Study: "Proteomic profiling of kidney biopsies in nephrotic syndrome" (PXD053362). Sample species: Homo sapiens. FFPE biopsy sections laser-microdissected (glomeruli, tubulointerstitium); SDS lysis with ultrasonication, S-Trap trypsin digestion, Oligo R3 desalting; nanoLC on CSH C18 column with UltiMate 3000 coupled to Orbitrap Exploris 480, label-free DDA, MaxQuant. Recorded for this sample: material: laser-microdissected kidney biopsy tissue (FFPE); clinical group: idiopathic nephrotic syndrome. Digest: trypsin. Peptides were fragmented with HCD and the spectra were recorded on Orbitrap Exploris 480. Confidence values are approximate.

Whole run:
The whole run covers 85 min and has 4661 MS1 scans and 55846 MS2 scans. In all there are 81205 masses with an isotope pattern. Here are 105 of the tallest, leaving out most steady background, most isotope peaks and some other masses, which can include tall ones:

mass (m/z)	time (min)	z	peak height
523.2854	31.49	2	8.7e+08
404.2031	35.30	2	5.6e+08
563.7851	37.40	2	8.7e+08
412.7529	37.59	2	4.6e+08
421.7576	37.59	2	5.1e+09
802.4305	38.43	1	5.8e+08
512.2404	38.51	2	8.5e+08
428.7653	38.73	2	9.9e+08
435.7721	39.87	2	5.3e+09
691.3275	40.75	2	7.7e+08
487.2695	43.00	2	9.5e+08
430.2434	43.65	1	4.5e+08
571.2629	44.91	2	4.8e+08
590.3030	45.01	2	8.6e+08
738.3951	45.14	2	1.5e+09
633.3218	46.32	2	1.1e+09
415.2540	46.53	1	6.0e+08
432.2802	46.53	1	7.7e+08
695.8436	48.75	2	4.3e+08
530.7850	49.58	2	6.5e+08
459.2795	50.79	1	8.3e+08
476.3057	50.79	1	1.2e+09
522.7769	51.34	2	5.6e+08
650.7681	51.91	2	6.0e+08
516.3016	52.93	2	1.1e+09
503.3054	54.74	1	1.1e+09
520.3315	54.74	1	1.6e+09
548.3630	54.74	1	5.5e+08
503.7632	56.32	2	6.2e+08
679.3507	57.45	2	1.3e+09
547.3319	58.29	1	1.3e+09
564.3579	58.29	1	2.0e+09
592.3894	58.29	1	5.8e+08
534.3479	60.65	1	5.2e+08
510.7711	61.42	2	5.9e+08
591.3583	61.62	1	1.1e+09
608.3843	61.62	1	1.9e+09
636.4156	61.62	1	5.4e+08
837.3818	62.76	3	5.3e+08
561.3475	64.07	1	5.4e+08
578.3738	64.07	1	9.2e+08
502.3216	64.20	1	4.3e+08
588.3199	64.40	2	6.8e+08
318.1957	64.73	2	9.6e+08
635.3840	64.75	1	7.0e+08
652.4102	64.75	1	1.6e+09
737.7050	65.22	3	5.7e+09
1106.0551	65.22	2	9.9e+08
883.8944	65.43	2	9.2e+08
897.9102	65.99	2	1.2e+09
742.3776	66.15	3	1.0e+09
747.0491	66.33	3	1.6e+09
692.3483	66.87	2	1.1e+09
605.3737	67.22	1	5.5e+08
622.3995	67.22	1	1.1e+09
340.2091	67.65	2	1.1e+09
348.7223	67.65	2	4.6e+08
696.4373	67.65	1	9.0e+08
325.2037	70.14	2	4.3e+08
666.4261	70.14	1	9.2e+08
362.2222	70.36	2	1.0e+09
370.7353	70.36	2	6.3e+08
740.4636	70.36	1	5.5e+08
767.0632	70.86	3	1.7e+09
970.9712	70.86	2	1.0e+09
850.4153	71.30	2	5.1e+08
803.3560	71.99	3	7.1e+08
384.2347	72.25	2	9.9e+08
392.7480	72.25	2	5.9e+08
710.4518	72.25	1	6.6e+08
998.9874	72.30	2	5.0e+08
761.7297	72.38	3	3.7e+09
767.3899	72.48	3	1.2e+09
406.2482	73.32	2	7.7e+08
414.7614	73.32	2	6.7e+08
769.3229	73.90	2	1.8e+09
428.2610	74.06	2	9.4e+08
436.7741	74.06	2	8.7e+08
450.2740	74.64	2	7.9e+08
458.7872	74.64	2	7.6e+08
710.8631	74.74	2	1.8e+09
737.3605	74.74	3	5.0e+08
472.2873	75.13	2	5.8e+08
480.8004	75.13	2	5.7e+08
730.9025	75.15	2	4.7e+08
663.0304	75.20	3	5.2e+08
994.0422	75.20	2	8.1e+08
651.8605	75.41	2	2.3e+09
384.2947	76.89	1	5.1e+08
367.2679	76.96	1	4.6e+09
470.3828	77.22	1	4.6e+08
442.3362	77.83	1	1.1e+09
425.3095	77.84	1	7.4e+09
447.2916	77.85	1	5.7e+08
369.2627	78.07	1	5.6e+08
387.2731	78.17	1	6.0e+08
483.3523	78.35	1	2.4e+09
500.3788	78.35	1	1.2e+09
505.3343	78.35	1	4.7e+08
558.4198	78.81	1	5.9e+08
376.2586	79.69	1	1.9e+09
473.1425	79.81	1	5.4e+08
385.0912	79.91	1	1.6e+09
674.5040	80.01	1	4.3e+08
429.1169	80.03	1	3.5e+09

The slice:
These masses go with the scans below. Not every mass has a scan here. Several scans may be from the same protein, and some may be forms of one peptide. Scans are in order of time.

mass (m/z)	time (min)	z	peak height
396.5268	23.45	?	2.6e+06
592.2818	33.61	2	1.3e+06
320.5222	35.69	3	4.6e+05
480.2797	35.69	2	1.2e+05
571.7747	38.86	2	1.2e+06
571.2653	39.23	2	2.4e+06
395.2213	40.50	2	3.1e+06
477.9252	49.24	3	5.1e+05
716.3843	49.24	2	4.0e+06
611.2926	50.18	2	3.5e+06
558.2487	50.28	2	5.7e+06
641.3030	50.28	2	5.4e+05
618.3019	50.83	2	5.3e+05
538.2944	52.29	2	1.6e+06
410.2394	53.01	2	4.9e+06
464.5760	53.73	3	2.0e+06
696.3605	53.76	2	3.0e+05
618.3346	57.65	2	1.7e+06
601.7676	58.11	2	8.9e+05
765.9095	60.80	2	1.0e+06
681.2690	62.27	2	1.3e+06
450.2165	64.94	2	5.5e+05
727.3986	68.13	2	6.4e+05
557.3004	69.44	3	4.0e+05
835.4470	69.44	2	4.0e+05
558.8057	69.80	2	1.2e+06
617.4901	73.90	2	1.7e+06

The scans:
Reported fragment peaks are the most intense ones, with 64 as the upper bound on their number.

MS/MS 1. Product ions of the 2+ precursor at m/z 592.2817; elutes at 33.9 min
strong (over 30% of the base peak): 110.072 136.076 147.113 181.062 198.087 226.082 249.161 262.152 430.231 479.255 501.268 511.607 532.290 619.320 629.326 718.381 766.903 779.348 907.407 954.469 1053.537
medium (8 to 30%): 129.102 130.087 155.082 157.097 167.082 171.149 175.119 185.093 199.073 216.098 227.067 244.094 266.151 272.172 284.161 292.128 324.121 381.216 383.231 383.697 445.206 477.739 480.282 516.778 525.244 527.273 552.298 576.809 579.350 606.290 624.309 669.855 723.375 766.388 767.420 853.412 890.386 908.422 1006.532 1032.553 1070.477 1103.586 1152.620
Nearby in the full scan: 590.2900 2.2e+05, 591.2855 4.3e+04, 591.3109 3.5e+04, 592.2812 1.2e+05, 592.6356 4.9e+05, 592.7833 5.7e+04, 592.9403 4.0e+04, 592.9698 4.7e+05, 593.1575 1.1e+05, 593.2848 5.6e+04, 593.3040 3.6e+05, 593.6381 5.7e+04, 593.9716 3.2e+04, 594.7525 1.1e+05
What each peak is: 175.119 is y1 +R; 532.290 is y4 +PPY; 619.320 is y5 +S; 779.348 is y6 +C[+57.0215]; 907.407 is y7 +Q; 1070.477 is y8 +Y; 890.386 is y7-NH3; 445.206 is y7-H2O 2+; 249.161 is a2; 136.076 is immonium Y
Match: IYQC[+57.0215]SPPYR
Reliability: almost certain
Protein: Tubulointerstitial nephritis antigen (TINAG, Q9UJW2)
Likely also present: QDPPSVVVTSHQAPGEK (3+), giving 147.113 is y1; 244.094 is b2; 430.231 is y4; 501.268 is y5; 629.326 is y6; 766.388 is y7; 853.412 is y8; 954.469 is y9; 1053.537 is y10

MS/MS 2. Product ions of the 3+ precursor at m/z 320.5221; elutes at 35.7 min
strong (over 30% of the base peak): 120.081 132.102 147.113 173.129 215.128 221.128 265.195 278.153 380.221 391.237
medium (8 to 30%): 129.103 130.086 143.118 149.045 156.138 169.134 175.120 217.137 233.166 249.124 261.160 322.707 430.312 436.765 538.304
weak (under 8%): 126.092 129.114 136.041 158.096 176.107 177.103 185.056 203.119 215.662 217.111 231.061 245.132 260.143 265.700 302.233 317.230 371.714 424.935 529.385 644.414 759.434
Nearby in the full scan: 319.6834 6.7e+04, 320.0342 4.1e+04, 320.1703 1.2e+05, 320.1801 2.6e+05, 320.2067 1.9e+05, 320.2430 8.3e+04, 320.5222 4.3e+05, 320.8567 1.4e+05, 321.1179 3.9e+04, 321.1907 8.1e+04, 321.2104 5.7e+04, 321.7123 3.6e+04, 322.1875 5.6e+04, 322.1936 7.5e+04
What each peak is: 175.120 is y1 +R; 317.230 is y2 +K[+14.0157]; 430.312 is y3 +I; 215.662 is y3 2+; 529.385 is y4 +V; 265.195 is y4 2+; 644.414 is y5 +D; 322.707 is y5 2+; 759.434 is y6 +D; 380.221 is y6 2+; 436.765 is y7 2+ +L; 371.714 is y6-NH3 2+; 173.129 is a2; 129.114 is immonium R
Match: SLDDVIK[+14.0157]R
Reliability: highly likely
Protein: Aldehyde dehydrogenase 1A1 (ALDH1A1, P00352)

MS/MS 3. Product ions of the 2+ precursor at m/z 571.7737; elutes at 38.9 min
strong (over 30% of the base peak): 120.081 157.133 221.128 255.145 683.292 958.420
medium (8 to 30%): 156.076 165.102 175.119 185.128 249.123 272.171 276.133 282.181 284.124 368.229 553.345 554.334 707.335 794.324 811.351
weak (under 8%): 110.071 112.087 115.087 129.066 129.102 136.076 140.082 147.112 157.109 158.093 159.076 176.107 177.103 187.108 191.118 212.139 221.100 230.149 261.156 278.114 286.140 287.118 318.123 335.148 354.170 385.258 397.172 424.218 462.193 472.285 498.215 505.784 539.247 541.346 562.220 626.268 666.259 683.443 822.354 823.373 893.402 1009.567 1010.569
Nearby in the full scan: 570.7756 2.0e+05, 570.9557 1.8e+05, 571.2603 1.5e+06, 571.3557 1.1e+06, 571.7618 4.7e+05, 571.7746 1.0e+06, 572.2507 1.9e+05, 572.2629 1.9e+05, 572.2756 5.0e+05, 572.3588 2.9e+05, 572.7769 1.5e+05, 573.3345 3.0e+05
What each peak is: 175.119 is y1 +R; 335.148 is y2 +C[+57.0215]; 498.215 is y3 +Y; 626.268 is y4 +Q; 683.292 is y5 +G; 811.351 is y6 +Q; 958.420 is y7 +F; 185.128 is b2 +AI; 157.109 is y1-H2O; 158.093 is y1-NH3; 318.123 is y2-NH3; 666.259 is y5-NH3; 794.324 is y6-NH3; 157.133 is a2; 112.087 is immonium R-NH3; 120.081 is immonium F; 136.076 is immonium Y
Match: AIFQGQYC[+57.0215]R
Reliability: almost certain
Protein: Tubulointerstitial nephritis antigen (TINAG, Q9UJW2)

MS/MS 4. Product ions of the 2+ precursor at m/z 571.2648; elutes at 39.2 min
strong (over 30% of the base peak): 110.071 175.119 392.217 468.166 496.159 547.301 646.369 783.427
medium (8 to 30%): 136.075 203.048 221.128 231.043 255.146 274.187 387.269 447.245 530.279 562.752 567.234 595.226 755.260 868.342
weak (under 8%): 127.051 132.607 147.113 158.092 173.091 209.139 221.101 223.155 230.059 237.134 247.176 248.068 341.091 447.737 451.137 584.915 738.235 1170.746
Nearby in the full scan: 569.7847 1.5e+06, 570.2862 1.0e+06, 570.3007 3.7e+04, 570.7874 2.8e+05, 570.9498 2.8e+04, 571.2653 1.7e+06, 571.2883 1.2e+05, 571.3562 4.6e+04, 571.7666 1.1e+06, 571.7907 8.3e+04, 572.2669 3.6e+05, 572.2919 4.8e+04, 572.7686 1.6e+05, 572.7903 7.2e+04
What each peak is: 175.119 is y1 +R; 274.187 is y2 +V; 387.269 is y3 +L; 547.301 is y4 +C[+57.0215]; 646.369 is y5 +V; 783.427 is y6 +H; 392.217 is y6 2+; 231.043 is b2 +C[+39.9949]S; 496.159 is b4 +QH; 595.226 is b5 +V; 755.260 is b6 +C[+57.0215]; 868.342 is b7 +L; 158.092 is y1-NH3; 530.279 is y4-NH3; 447.737 is y7-NH3 2+; 341.091 is b3-H2O; 738.235 is b6-NH3; 203.048 is a2; 468.166 is a4; 567.234 is a5; 562.752 is p-NH3 2+; 209.139 is int(HV-CO); 237.134 is int(HV); 110.071 is immonium H
Match: C[+39.9949]SQHVC[+57.0215]LVR
Reliability: more likely than not
Protein: Tubulointerstitial nephritis antigen (TINAG, Q9UJW2), if the peptide is right

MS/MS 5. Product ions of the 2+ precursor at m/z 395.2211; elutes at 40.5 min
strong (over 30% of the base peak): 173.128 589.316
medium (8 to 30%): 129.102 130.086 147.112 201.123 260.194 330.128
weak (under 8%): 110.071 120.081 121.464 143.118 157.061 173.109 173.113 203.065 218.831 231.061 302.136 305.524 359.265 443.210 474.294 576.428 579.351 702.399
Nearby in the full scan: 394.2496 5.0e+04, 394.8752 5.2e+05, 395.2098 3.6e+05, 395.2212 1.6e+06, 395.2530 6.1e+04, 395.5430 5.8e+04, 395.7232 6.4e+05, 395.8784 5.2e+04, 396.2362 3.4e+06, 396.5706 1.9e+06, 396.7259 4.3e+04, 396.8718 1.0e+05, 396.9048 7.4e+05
Against scan 2, the neutral mass is about 170.12 Da lighter. Shifted by that mass: scan 2's y2 to 147.112 (y1 here), y3 to 260.194 (y2 here), y4 to 359.265 (y3 here), y5 to 474.294 (y4 here), y6 to 589.316 (y5 here).
What each peak is: 147.112 is y1 +K; 260.194 is y2 +I; 359.265 is y3 +V; 474.294 is y4 +D; 589.316 is y5 +D; 702.399 is y6 +L; 201.123 is b2 +SL; 129.102 is y1-H2O; 130.086 is y1-NH3; 173.128 is a2; 203.065 is int(DD-CO); 231.061 is int(DD); 330.128 is int(DDV); 443.210 is int(LDDV)
Match: SLDDVIK
Reliability: almost certain
Protein: Aldehyde dehydrogenase 1A1 (ALDH1A1, P00352)

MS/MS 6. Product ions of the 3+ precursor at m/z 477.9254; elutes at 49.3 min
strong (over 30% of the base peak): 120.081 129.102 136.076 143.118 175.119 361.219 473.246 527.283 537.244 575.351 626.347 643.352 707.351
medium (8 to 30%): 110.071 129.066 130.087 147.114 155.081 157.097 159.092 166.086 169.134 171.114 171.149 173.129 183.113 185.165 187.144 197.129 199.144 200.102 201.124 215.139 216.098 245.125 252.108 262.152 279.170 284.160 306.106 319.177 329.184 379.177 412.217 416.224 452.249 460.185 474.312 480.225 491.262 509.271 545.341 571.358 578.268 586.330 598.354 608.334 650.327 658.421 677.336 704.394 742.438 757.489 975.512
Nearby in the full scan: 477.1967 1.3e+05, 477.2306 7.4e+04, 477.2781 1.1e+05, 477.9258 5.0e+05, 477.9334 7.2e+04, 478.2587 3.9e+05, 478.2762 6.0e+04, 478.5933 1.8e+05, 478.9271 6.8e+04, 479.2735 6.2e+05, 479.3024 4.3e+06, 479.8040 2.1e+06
What each peak is: 175.119 is y1 +R; 379.177 is y3 +M[+15.9949]G; 480.225 is y4 +T; 537.244 is y5 +G; 650.327 is y6 +L; 707.351 is y7 +G; 197.129 is b2 +PV; 284.160 is b3 +S; 527.283 is b6 +SVG; 626.347 is b7 +V; 416.224 is y4-CH4SO; 586.330 is y6-CH4SO; 643.352 is y7-CH4SO; 473.246 is y10-NH3 2+; 452.249 is b5-H2O; 509.271 is b6-H2O; 608.334 is b7-H2O; 169.134 is a2; 598.354 is a7; 329.184 is int(GLGT)
Match: PVSSVGVVGLGTM[+15.9949]GR
Reliability: almost certain
Protein: Peroxisomal bifunctional enzyme (EHHADH, Q08426)

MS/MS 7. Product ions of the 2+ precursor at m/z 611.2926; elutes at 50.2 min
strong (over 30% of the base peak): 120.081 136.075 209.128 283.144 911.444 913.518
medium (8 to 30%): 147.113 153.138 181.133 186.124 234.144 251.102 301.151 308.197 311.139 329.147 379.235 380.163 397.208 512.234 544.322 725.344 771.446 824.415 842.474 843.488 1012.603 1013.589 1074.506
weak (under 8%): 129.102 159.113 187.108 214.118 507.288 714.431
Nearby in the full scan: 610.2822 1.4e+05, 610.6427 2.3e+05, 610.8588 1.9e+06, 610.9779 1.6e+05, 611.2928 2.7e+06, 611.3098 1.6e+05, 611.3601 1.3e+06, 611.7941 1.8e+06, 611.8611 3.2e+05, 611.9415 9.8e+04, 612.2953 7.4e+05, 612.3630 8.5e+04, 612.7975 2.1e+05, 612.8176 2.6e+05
What each peak is: 147.113 is y1 +K; 234.144 is y2 +S; 397.208 is y3 +Y; 512.234 is y4 +D; 725.344 is y6 +NV; 824.415 is y7 +V; 911.444 is y8 +S; 1074.506 is y9 +Y; 311.139 is b2 +FY; 129.102 is y1-H2O; 380.163 is b3-H2O; 283.144 is a2; 159.113 is int(SV-CO); 186.124 is int(VN-CO); 187.108 is int(SV); 214.118 is int(VN); 251.102 is int(YS); 301.151 is int(SVN); 329.147 is int(NVD); 120.081 is immonium F; 136.075 is immonium Y
Match: FYSVNVDYSK
Reliability: almost certain
Protein: Cytochrome c oxidase subunit NDUFA4 (NDUFA4, O00483)

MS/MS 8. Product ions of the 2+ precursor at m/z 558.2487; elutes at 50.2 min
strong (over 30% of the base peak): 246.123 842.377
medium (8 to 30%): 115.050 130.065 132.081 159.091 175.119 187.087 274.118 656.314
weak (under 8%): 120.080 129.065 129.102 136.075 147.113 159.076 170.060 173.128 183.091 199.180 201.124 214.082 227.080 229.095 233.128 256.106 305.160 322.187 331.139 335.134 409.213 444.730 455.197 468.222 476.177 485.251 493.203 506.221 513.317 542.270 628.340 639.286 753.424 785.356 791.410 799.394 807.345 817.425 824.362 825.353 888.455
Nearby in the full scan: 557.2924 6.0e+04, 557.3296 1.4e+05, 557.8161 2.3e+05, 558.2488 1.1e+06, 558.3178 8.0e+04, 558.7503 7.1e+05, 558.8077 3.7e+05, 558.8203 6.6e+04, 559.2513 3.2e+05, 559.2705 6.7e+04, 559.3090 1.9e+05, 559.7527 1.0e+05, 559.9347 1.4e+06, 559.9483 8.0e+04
What each peak is: 175.119 is y1 +R; 322.187 is y2 +F; 485.251 is y3 +Y; 542.270 is y4 +G; 656.314 is y5 +N; 785.356 is y6 +E; 842.377 is y7 +G; 274.118 is b2 +SW; 331.139 is b3 +G; 305.160 is y2-NH3; 468.222 is y3-NH3; 639.286 is y5-NH3; 824.362 is y7-H2O; 825.353 is y7-NH3; 506.221 is y8-NH3 2+; 256.106 is b2-H2O; 246.123 is a2; 335.134 is int(NGY); 120.080 is immonium F; 136.075 is immonium Y; 159.091 is immonium W
Match: SWGENGYFR
Reliability: almost certain
Protein: Tubulointerstitial nephritis antigen (TINAG, Q9UJW2)

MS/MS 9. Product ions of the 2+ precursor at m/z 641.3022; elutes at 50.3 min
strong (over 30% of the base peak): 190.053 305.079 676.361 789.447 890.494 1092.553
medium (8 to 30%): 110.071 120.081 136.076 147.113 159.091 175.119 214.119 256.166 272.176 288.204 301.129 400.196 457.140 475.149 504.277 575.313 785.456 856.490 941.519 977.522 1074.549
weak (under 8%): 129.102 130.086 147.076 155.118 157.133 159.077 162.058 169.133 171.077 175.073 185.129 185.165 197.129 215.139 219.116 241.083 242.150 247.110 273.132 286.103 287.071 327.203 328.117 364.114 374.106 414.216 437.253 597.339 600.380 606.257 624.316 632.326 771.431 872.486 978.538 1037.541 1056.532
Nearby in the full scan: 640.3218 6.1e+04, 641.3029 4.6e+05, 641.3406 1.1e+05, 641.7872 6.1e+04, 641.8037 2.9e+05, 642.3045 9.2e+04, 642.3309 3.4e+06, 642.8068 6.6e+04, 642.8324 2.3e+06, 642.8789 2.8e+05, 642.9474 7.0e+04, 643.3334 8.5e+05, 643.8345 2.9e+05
What each peak is: 175.119 is y1 +R; 288.204 is y2 +I; 504.277 is y4 +SE; 575.313 is y5 +A; 676.361 is y6 +T; 789.447 is y7 +L; 890.494 is y8 +T; 977.522 is y9 +S; 1092.553 is y10 +D; 190.053 is b1 +[+42.0106]-M[+15.9949]; 305.079 is b2 +D; 771.431 is y7-H2O; 872.486 is y8-H2O; 1074.549 is y10-H2O; 241.083 is b2-CH4SO; 287.071 is b2-H2O; 374.106 is b3-H2O; 475.149 is b4-H2O; 162.058 is a1; 364.114 is a3; 159.077 is int(AS); 197.129 is int(TL-H2O); 215.139 is int(TL)
Match: [+42.0106]-M[+15.9949]DSTLTASEIR
Reliability: almost certain
Protein: Alanine--tRNA ligase, cytoplasmic (AARS1, P49588)

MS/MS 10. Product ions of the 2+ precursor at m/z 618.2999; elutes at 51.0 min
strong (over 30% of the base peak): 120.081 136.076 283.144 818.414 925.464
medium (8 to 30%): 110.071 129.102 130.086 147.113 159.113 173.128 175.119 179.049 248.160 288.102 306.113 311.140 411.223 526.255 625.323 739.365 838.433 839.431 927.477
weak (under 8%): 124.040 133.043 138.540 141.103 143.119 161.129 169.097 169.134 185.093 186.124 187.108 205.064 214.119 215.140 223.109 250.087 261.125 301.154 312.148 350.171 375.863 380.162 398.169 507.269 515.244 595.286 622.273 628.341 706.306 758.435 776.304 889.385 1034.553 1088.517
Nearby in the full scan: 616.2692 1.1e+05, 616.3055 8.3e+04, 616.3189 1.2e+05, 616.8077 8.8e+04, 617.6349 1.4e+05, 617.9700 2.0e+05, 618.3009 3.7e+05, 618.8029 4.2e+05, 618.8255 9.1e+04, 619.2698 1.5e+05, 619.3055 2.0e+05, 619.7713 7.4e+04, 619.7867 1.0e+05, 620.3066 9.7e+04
What each peak is: nothing assigned
Match: unidentified

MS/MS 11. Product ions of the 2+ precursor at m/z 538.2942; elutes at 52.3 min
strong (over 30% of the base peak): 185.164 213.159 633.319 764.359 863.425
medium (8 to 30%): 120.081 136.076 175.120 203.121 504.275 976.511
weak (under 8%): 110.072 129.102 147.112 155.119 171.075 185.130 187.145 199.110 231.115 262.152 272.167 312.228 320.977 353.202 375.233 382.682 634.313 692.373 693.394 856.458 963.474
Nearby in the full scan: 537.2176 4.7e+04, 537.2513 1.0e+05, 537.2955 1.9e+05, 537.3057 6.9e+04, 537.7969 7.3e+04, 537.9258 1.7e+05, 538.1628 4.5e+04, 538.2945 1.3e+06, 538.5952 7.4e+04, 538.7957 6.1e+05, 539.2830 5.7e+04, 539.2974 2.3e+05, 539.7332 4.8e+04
What each peak is: 175.120 is y1 +R; 262.152 is y2 +S; 375.233 is y3 +I; 504.275 is y4 +E; 633.319 is y5 +E; 764.359 is y6 +M; 382.682 is y6 2+; 863.425 is y7 +V; 976.511 is y8 +L; 213.159 is b2 +VL; 312.228 is b3 +V; 185.164 is a2; 203.121 is int(VM-CO); 231.115 is int(VM)
Match: VLVMEEISR
Reliability: almost certain
Protein: Isovaleryl-CoA dehydrogenase, mitochondrial (IVD, P26440)

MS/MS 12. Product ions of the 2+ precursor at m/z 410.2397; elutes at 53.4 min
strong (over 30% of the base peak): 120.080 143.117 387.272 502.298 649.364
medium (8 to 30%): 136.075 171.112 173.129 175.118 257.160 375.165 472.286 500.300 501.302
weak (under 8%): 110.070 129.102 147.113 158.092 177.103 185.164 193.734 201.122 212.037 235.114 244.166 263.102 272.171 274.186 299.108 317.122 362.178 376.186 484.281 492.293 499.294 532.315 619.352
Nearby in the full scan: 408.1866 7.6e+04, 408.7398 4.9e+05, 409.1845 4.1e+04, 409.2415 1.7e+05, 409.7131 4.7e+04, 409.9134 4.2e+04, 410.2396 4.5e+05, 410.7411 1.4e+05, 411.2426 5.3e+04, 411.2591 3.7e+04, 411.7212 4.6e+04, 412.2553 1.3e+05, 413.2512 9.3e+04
What each peak is: 175.118 is y1 +R; 274.186 is y2 +V; 387.272 is y3 +I; 502.298 is y4 +D; 649.364 is y5 +F; 171.112 is b2 +AV; 158.092 is y1-NH3; 257.160 is y2-NH3; 484.281 is y4-H2O; 143.117 is a2; 263.102 is int(FD); 376.186 is int(FDI); 120.080 is immonium F
Match: AVFDIVR
Reliability: almost certain
Protein: Erlin-1 (ERLIN1, O75477)

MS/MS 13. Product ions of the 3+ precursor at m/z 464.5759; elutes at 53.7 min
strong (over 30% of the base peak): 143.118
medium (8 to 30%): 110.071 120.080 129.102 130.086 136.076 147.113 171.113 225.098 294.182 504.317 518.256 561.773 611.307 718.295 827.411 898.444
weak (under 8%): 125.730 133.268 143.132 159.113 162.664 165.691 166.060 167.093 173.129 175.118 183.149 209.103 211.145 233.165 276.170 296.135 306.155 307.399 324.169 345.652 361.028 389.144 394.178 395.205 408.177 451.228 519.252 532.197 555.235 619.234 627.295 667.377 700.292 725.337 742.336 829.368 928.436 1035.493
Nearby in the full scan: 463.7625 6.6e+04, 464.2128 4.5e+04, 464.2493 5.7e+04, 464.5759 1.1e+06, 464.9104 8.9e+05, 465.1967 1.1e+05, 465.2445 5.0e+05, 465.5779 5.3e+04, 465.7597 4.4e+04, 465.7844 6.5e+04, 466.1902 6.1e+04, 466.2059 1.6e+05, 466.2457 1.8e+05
What each peak is: 147.113 is y1 +K; 294.182 is y2 +F; 504.317 is y4 +PL; 667.377 is y5 +Y; 827.411 is y6 +C[+57.0215]; 898.444 is y7 +A; 1035.493 is y8 +H; 518.256 is y8 2+; 561.773 is y9 2+ +S; 611.307 is y10 2+ +V; 171.113 is b2 +GL; 725.337 is b7; 129.102 is y1-H2O; 130.086 is y1-NH3; 276.170 is y2-H2O; 143.118 is a2; 183.149 is int(PL-CO); 209.103 is int(HA); 211.145 is int(PL); 225.098 is int(SH); 296.135 is int(SHA); 306.155 is int(VSH-H2O); 324.169 is int(VSH); 395.205 is int(VSHA); 532.197 is int(HAC[+57.0215]Y); 110.071 is immonium H; 120.080 is immonium F; 136.076 is immonium Y
Match: GLVSHAC[+57.0215]YPLFK
Reliability: almost certain
Protein: Tubulointerstitial nephritis antigen (TINAG, Q9UJW2)

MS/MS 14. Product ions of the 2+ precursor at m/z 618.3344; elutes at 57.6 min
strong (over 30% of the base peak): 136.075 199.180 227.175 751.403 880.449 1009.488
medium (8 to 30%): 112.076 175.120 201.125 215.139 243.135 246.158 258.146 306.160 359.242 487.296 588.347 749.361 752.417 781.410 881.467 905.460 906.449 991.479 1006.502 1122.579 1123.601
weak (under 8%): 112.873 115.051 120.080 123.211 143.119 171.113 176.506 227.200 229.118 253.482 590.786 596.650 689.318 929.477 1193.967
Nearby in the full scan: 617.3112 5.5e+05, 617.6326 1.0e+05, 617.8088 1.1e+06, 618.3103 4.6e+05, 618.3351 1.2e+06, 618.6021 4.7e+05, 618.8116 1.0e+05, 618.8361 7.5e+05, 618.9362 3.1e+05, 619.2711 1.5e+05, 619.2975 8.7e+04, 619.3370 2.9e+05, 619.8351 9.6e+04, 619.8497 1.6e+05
What each peak is: 175.120 is y1 +R; 246.158 is y2 +A; 359.242 is y3 +L; 487.296 is y4 +Q; 588.347 is y5 +T; 751.403 is y6 +Y; 880.449 is y7 +E; 1009.488 is y8 +E; 1122.579 is y9 +L; 227.175 is b2 +LL; 749.361 is b6; 991.479 is y8-H2O; 199.180 is a2; 215.139 is int(LE-CO); 243.135 is int(LE); 136.075 is immonium Y
Match: LLEEYTQLAR
Reliability: almost certain
Protein: Deaminated glutathione amidase (NIT1, Q86X76)

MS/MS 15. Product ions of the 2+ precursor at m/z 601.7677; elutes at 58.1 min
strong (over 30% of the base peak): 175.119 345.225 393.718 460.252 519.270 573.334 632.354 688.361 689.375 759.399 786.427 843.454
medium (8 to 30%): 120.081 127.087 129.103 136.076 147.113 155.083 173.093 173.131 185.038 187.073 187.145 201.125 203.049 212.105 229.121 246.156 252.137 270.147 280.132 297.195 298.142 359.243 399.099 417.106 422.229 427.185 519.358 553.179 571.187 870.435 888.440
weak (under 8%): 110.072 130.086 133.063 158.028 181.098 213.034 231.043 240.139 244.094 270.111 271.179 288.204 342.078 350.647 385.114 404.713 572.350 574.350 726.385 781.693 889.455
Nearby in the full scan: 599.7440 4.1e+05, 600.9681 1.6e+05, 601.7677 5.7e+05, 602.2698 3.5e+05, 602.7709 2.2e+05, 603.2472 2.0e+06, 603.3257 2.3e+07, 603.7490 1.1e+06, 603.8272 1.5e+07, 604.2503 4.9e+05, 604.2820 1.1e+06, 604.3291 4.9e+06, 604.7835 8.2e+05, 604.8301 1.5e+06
What each peak is: 175.119 is y1 +R; 246.156 is y2 +A; 359.243 is y3 +L; 519.270 is y4 +C[+57.0215]; 632.354 is y5 +L; 689.375 is y6 +G; 786.427 is y7 +P; 393.718 is y7 2+; 843.454 is y8 +G; 422.229 is y8 2+; 231.043 is b2 +C[+39.9949]S; 417.106 is b4 +EG; 571.187 is b6 +PG; 213.034 is b2-H2O; 342.078 is b3-H2O; 399.099 is b4-H2O; 203.049 is a2; 127.087 is int(GP-CO); 155.083 is int(GP); 187.073 is int(EG); 212.105 is int(GPG)
Match: C[+39.9949]SEGPGLC[+57.0215]LAR
Reliability: more likely than not
Protein: Deaminated glutathione amidase (NIT1, Q86X76), if the peptide is right

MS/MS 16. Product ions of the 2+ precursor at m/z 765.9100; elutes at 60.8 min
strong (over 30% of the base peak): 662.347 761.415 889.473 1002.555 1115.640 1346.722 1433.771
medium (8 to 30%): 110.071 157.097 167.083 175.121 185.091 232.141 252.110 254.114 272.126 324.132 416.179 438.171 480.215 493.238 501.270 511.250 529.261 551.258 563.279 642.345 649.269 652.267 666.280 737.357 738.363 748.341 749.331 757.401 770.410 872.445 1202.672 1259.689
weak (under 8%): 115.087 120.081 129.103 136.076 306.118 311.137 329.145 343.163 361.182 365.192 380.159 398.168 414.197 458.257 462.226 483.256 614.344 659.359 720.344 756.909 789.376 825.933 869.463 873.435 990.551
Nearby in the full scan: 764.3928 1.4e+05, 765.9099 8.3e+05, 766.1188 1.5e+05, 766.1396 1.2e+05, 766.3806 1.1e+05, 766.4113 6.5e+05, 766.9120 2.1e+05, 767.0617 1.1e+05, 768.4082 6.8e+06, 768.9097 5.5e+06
What each peak is: 175.121 is y1 +R; 232.141 is y2 +G; 361.182 is y3 +E; 462.226 is y4 +T; 563.279 is y5 +T; 662.347 is y6 +V; 761.415 is y7 +V; 889.473 is y8 +Q; 1002.555 is y9 +I; 1115.640 is y10 +L; 1202.672 is y11 +S; 1259.689 is y12 +G; 1346.722 is y13 +S; 1433.771 is y14 +S; 185.091 is b2 +PS; 272.126 is b3 +S; 329.145 is b4 +G; 416.179 is b5 +S; 529.261 is b6 +L; 642.345 is b7 +I; 770.410 is b8 +Q; 869.463 is b9 +V; 872.445 is y8-NH3; 167.083 is b2-H2O; 254.114 is b3-H2O; 311.137 is b4-H2O; 398.168 is b5-H2O; 511.250 is b6-H2O; 157.097 is a2; 501.270 is a6; 756.909 is p-H2O 2+; 757.401 is p-NH3 2+
Match: PSSGSLIQVVTTEGR
Reliability: almost certain
Protein: Dihydropteridine reductase (QDPR, P09417)

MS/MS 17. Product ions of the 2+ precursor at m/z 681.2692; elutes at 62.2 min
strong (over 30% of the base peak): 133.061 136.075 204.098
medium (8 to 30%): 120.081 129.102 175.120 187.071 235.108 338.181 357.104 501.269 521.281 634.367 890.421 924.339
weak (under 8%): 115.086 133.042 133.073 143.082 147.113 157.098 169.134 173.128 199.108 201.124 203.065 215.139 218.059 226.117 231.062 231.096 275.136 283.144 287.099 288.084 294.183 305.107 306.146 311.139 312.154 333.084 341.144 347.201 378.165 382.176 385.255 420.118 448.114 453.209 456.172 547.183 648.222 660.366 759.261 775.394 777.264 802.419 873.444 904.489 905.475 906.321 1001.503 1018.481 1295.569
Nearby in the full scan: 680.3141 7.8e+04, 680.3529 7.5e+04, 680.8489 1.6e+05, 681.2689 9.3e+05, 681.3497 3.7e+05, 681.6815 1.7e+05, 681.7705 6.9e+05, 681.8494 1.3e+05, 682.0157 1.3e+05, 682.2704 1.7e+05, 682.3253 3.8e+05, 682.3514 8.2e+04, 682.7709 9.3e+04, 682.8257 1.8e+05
What each peak is: 133.061 is y1 +N; 204.098 is y2 +A; 275.136 is y3 +A; 231.062 is b2 +DD; 288.084 is b3 +G; 448.114 is b4 +C[+57.0215]; 547.183 is b5 +V; 648.222 is b6 +T; 777.264 is b7 +E; 924.339 is b8 +F; 187.071 is y2-NH3; 759.261 is b7-H2O; 906.321 is b8-H2O; 203.065 is a2; 420.118 is a4; 115.086 is int(AA-CO); 143.082 is int(AA); 173.128 is int(VT-CO); 201.124 is int(VT); 218.059 is int(GC[+57.0215]); 231.096 is int(TE); 235.108 is int(YA); 283.144 is int(FY-CO); 306.146 is int(YAA); 311.139 is int(FY); 333.084 is int(DGC[+57.0215]); 378.165 is int(TEF); 382.176 is int(FYA); 120.081 is immonium F; 133.042 is immonium C(cam); 136.075 is immonium Y
Match: DDGC[+57.0215]VTEFYAAN
Reliability: almost certain
Protein: Tubulointerstitial nephritis antigen (TINAG, Q9UJW2)

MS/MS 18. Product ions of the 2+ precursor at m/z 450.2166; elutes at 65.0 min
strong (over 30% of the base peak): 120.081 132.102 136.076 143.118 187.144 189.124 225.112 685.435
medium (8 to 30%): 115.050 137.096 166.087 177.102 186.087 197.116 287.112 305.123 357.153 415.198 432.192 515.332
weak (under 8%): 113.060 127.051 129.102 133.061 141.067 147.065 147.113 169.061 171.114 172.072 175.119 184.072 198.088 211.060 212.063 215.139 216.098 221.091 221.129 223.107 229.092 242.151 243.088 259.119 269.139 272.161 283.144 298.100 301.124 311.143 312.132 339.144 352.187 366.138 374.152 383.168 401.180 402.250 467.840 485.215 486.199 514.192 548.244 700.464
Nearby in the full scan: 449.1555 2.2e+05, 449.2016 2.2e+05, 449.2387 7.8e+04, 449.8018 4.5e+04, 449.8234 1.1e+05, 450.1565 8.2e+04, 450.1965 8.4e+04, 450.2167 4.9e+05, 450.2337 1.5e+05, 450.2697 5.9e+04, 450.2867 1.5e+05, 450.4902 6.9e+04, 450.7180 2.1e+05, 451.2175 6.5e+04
What each peak is: 132.102 is y1 +L; 189.124 is y2 +G; 352.187 is y3 +Y; 186.087 is b2 +AN; 401.180 is b4 +NT; 548.244 is b5 +F; 171.114 is y2-H2O; 169.061 is b2-NH3; 383.168 is b4-H2O; 120.081 is immonium F; 136.076 is immonium Y
Match: ANNTFYGL
Reliability: almost certain
Protein: Aldehyde dehydrogenase 1A1 (ALDH1A1, P00352)

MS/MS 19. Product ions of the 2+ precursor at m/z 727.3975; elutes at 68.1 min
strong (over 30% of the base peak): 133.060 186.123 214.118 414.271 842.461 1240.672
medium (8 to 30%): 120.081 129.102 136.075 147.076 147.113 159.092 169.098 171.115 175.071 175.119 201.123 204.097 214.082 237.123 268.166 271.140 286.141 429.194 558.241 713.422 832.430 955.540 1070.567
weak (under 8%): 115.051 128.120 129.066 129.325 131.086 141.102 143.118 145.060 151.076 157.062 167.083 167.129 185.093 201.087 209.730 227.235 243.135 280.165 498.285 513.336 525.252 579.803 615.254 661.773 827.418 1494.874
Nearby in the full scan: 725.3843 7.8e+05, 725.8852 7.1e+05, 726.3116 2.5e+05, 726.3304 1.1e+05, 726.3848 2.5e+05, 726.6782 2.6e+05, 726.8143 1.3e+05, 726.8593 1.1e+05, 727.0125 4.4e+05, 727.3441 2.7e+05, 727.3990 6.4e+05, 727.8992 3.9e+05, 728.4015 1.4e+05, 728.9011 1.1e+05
What each peak is: 147.113 is y1 +K; 414.271 is y4 +PAV; 513.336 is y5 +V; 713.422 is y7 +AE; 842.461 is y8 +E; 955.540 is y9 +I; 1070.567 is y10 +D; 1240.672 is y12 +GL; 214.118 is b2 +NV; 271.140 is b3 +G; 129.102 is y1-H2O; 186.123 is a2; 141.102 is int(PA-CO); 143.118 is int(GL-CO); 169.098 is int(PA); 171.115 is int(GL); 201.087 is int(EA); 243.135 is int(IE); 268.166 is int(VPA); 286.141 is int(GLD); 429.194 is int(DIEA)
Match: NVGLDIEAEVPAVK
Reliability: almost certain
Protein: T-complex protein 1 subunit theta (CCT8, P50990)

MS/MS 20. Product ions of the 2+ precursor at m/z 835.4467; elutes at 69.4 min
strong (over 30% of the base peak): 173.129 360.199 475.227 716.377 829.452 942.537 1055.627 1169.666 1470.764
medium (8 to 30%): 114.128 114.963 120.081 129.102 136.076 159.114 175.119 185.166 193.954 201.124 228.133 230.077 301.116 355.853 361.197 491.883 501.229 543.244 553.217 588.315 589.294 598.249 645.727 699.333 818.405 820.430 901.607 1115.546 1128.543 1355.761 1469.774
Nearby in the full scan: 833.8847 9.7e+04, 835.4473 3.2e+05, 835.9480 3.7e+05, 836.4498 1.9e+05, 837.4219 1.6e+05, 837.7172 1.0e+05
What each peak is: 175.119 is y1 +R; 360.199 is y3 +NA; 475.227 is y4 +D; 588.315 is y5 +I; 716.377 is y6 +Q; 829.452 is y7 +L; 942.537 is y8 +L; 1055.627 is y9 +I; 1169.666 is y10 +N; 1469.774 is y13 +DNA; 201.124 is b2 +TV; 501.229 is b5 +DNA; 598.249 is b6-NH3; 173.129 is a2; 228.133 is int(NI); 230.077 is int(DN); 301.116 is int(DNA)
Match: TVDNANILLQIDNAR
Reliability: almost certain
Protein: Keratin, type I cytoskeletal 17 (KRT17, Q04695) (or a close relative), a common contaminant

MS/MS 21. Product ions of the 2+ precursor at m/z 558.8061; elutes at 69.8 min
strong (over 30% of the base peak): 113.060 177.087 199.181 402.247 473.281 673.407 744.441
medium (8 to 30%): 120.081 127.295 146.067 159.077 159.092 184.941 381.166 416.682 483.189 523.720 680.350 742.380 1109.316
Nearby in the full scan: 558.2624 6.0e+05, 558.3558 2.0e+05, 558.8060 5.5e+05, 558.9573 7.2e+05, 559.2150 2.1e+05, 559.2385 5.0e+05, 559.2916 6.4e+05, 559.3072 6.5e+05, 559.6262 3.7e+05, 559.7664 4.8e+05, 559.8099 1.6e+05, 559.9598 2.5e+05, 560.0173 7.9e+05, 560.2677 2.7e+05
What each peak is: nothing assigned
Match: no peptide assigned

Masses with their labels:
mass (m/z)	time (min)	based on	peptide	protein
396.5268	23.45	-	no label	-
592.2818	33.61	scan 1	IYQC[+57.0215]SPPYR	TINAG
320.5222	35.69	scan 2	SLDDVIK[+14.0157]R	ALDH1A1
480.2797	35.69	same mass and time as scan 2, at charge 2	SLDDVIK[+14.0157]R	ALDH1A1
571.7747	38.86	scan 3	AIFQGQYC[+57.0215]R	TINAG
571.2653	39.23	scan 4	C[+39.9949]SQHVC[+57.0215]LVR (uncertain)	TINAG, if the peptide is right
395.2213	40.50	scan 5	SLDDVIK	ALDH1A1
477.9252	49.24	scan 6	PVSSVGVVGLGTM[+15.9949]GR	EHHADH
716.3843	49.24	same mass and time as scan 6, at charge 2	PVSSVGVVGLGTM[+15.9949]GR	EHHADH
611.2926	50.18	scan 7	FYSVNVDYSK	NDUFA4
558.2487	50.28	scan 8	SWGENGYFR	TINAG
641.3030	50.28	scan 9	[+42.0106]-M[+15.9949]DSTLTASEIR	AARS1
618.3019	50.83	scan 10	no label	-
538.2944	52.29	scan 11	VLVMEEISR	IVD
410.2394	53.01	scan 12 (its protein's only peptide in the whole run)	AVFDIVR	ERLIN1 (rests on one peptide)
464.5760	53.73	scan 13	GLVSHAC[+57.0215]YPLFK	TINAG
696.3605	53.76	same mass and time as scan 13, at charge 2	GLVSHAC[+57.0215]YPLFK	TINAG
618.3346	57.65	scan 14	LLEEYTQLAR	NIT1
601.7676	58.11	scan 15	C[+39.9949]SEGPGLC[+57.0215]LAR (uncertain)	NIT1, if the peptide is right
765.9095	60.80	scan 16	PSSGSLIQVVTTEGR	QDPR
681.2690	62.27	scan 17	DDGC[+57.0215]VTEFYAAN	TINAG
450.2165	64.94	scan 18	ANNTFYGL	ALDH1A1
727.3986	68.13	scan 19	NVGLDIEAEVPAVK	CCT8
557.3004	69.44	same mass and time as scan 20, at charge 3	TVDNANILLQIDNAR	KRT17 (or a close relative), a contaminant
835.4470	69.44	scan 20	TVDNANILLQIDNAR	KRT17 (or a close relative), a contaminant
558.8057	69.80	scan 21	no label	-
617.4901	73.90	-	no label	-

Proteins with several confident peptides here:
- Scans 1, 3, 8, 13 and 17: 5 peptides of Tubulointerstitial nephritis antigen (TINAG, Q9UJW2). These scans cover residues 50-58, 67-78, 300-311, 348-356 and 441-449 of its 476 residues. Scan 4 may belong here too.
- Scans 2, 5 and 18: 3 peptides of Aldehyde dehydrogenase 1A1 (ALDH1A1, P00352). These scans cover residues 413-428 of its 501 residues.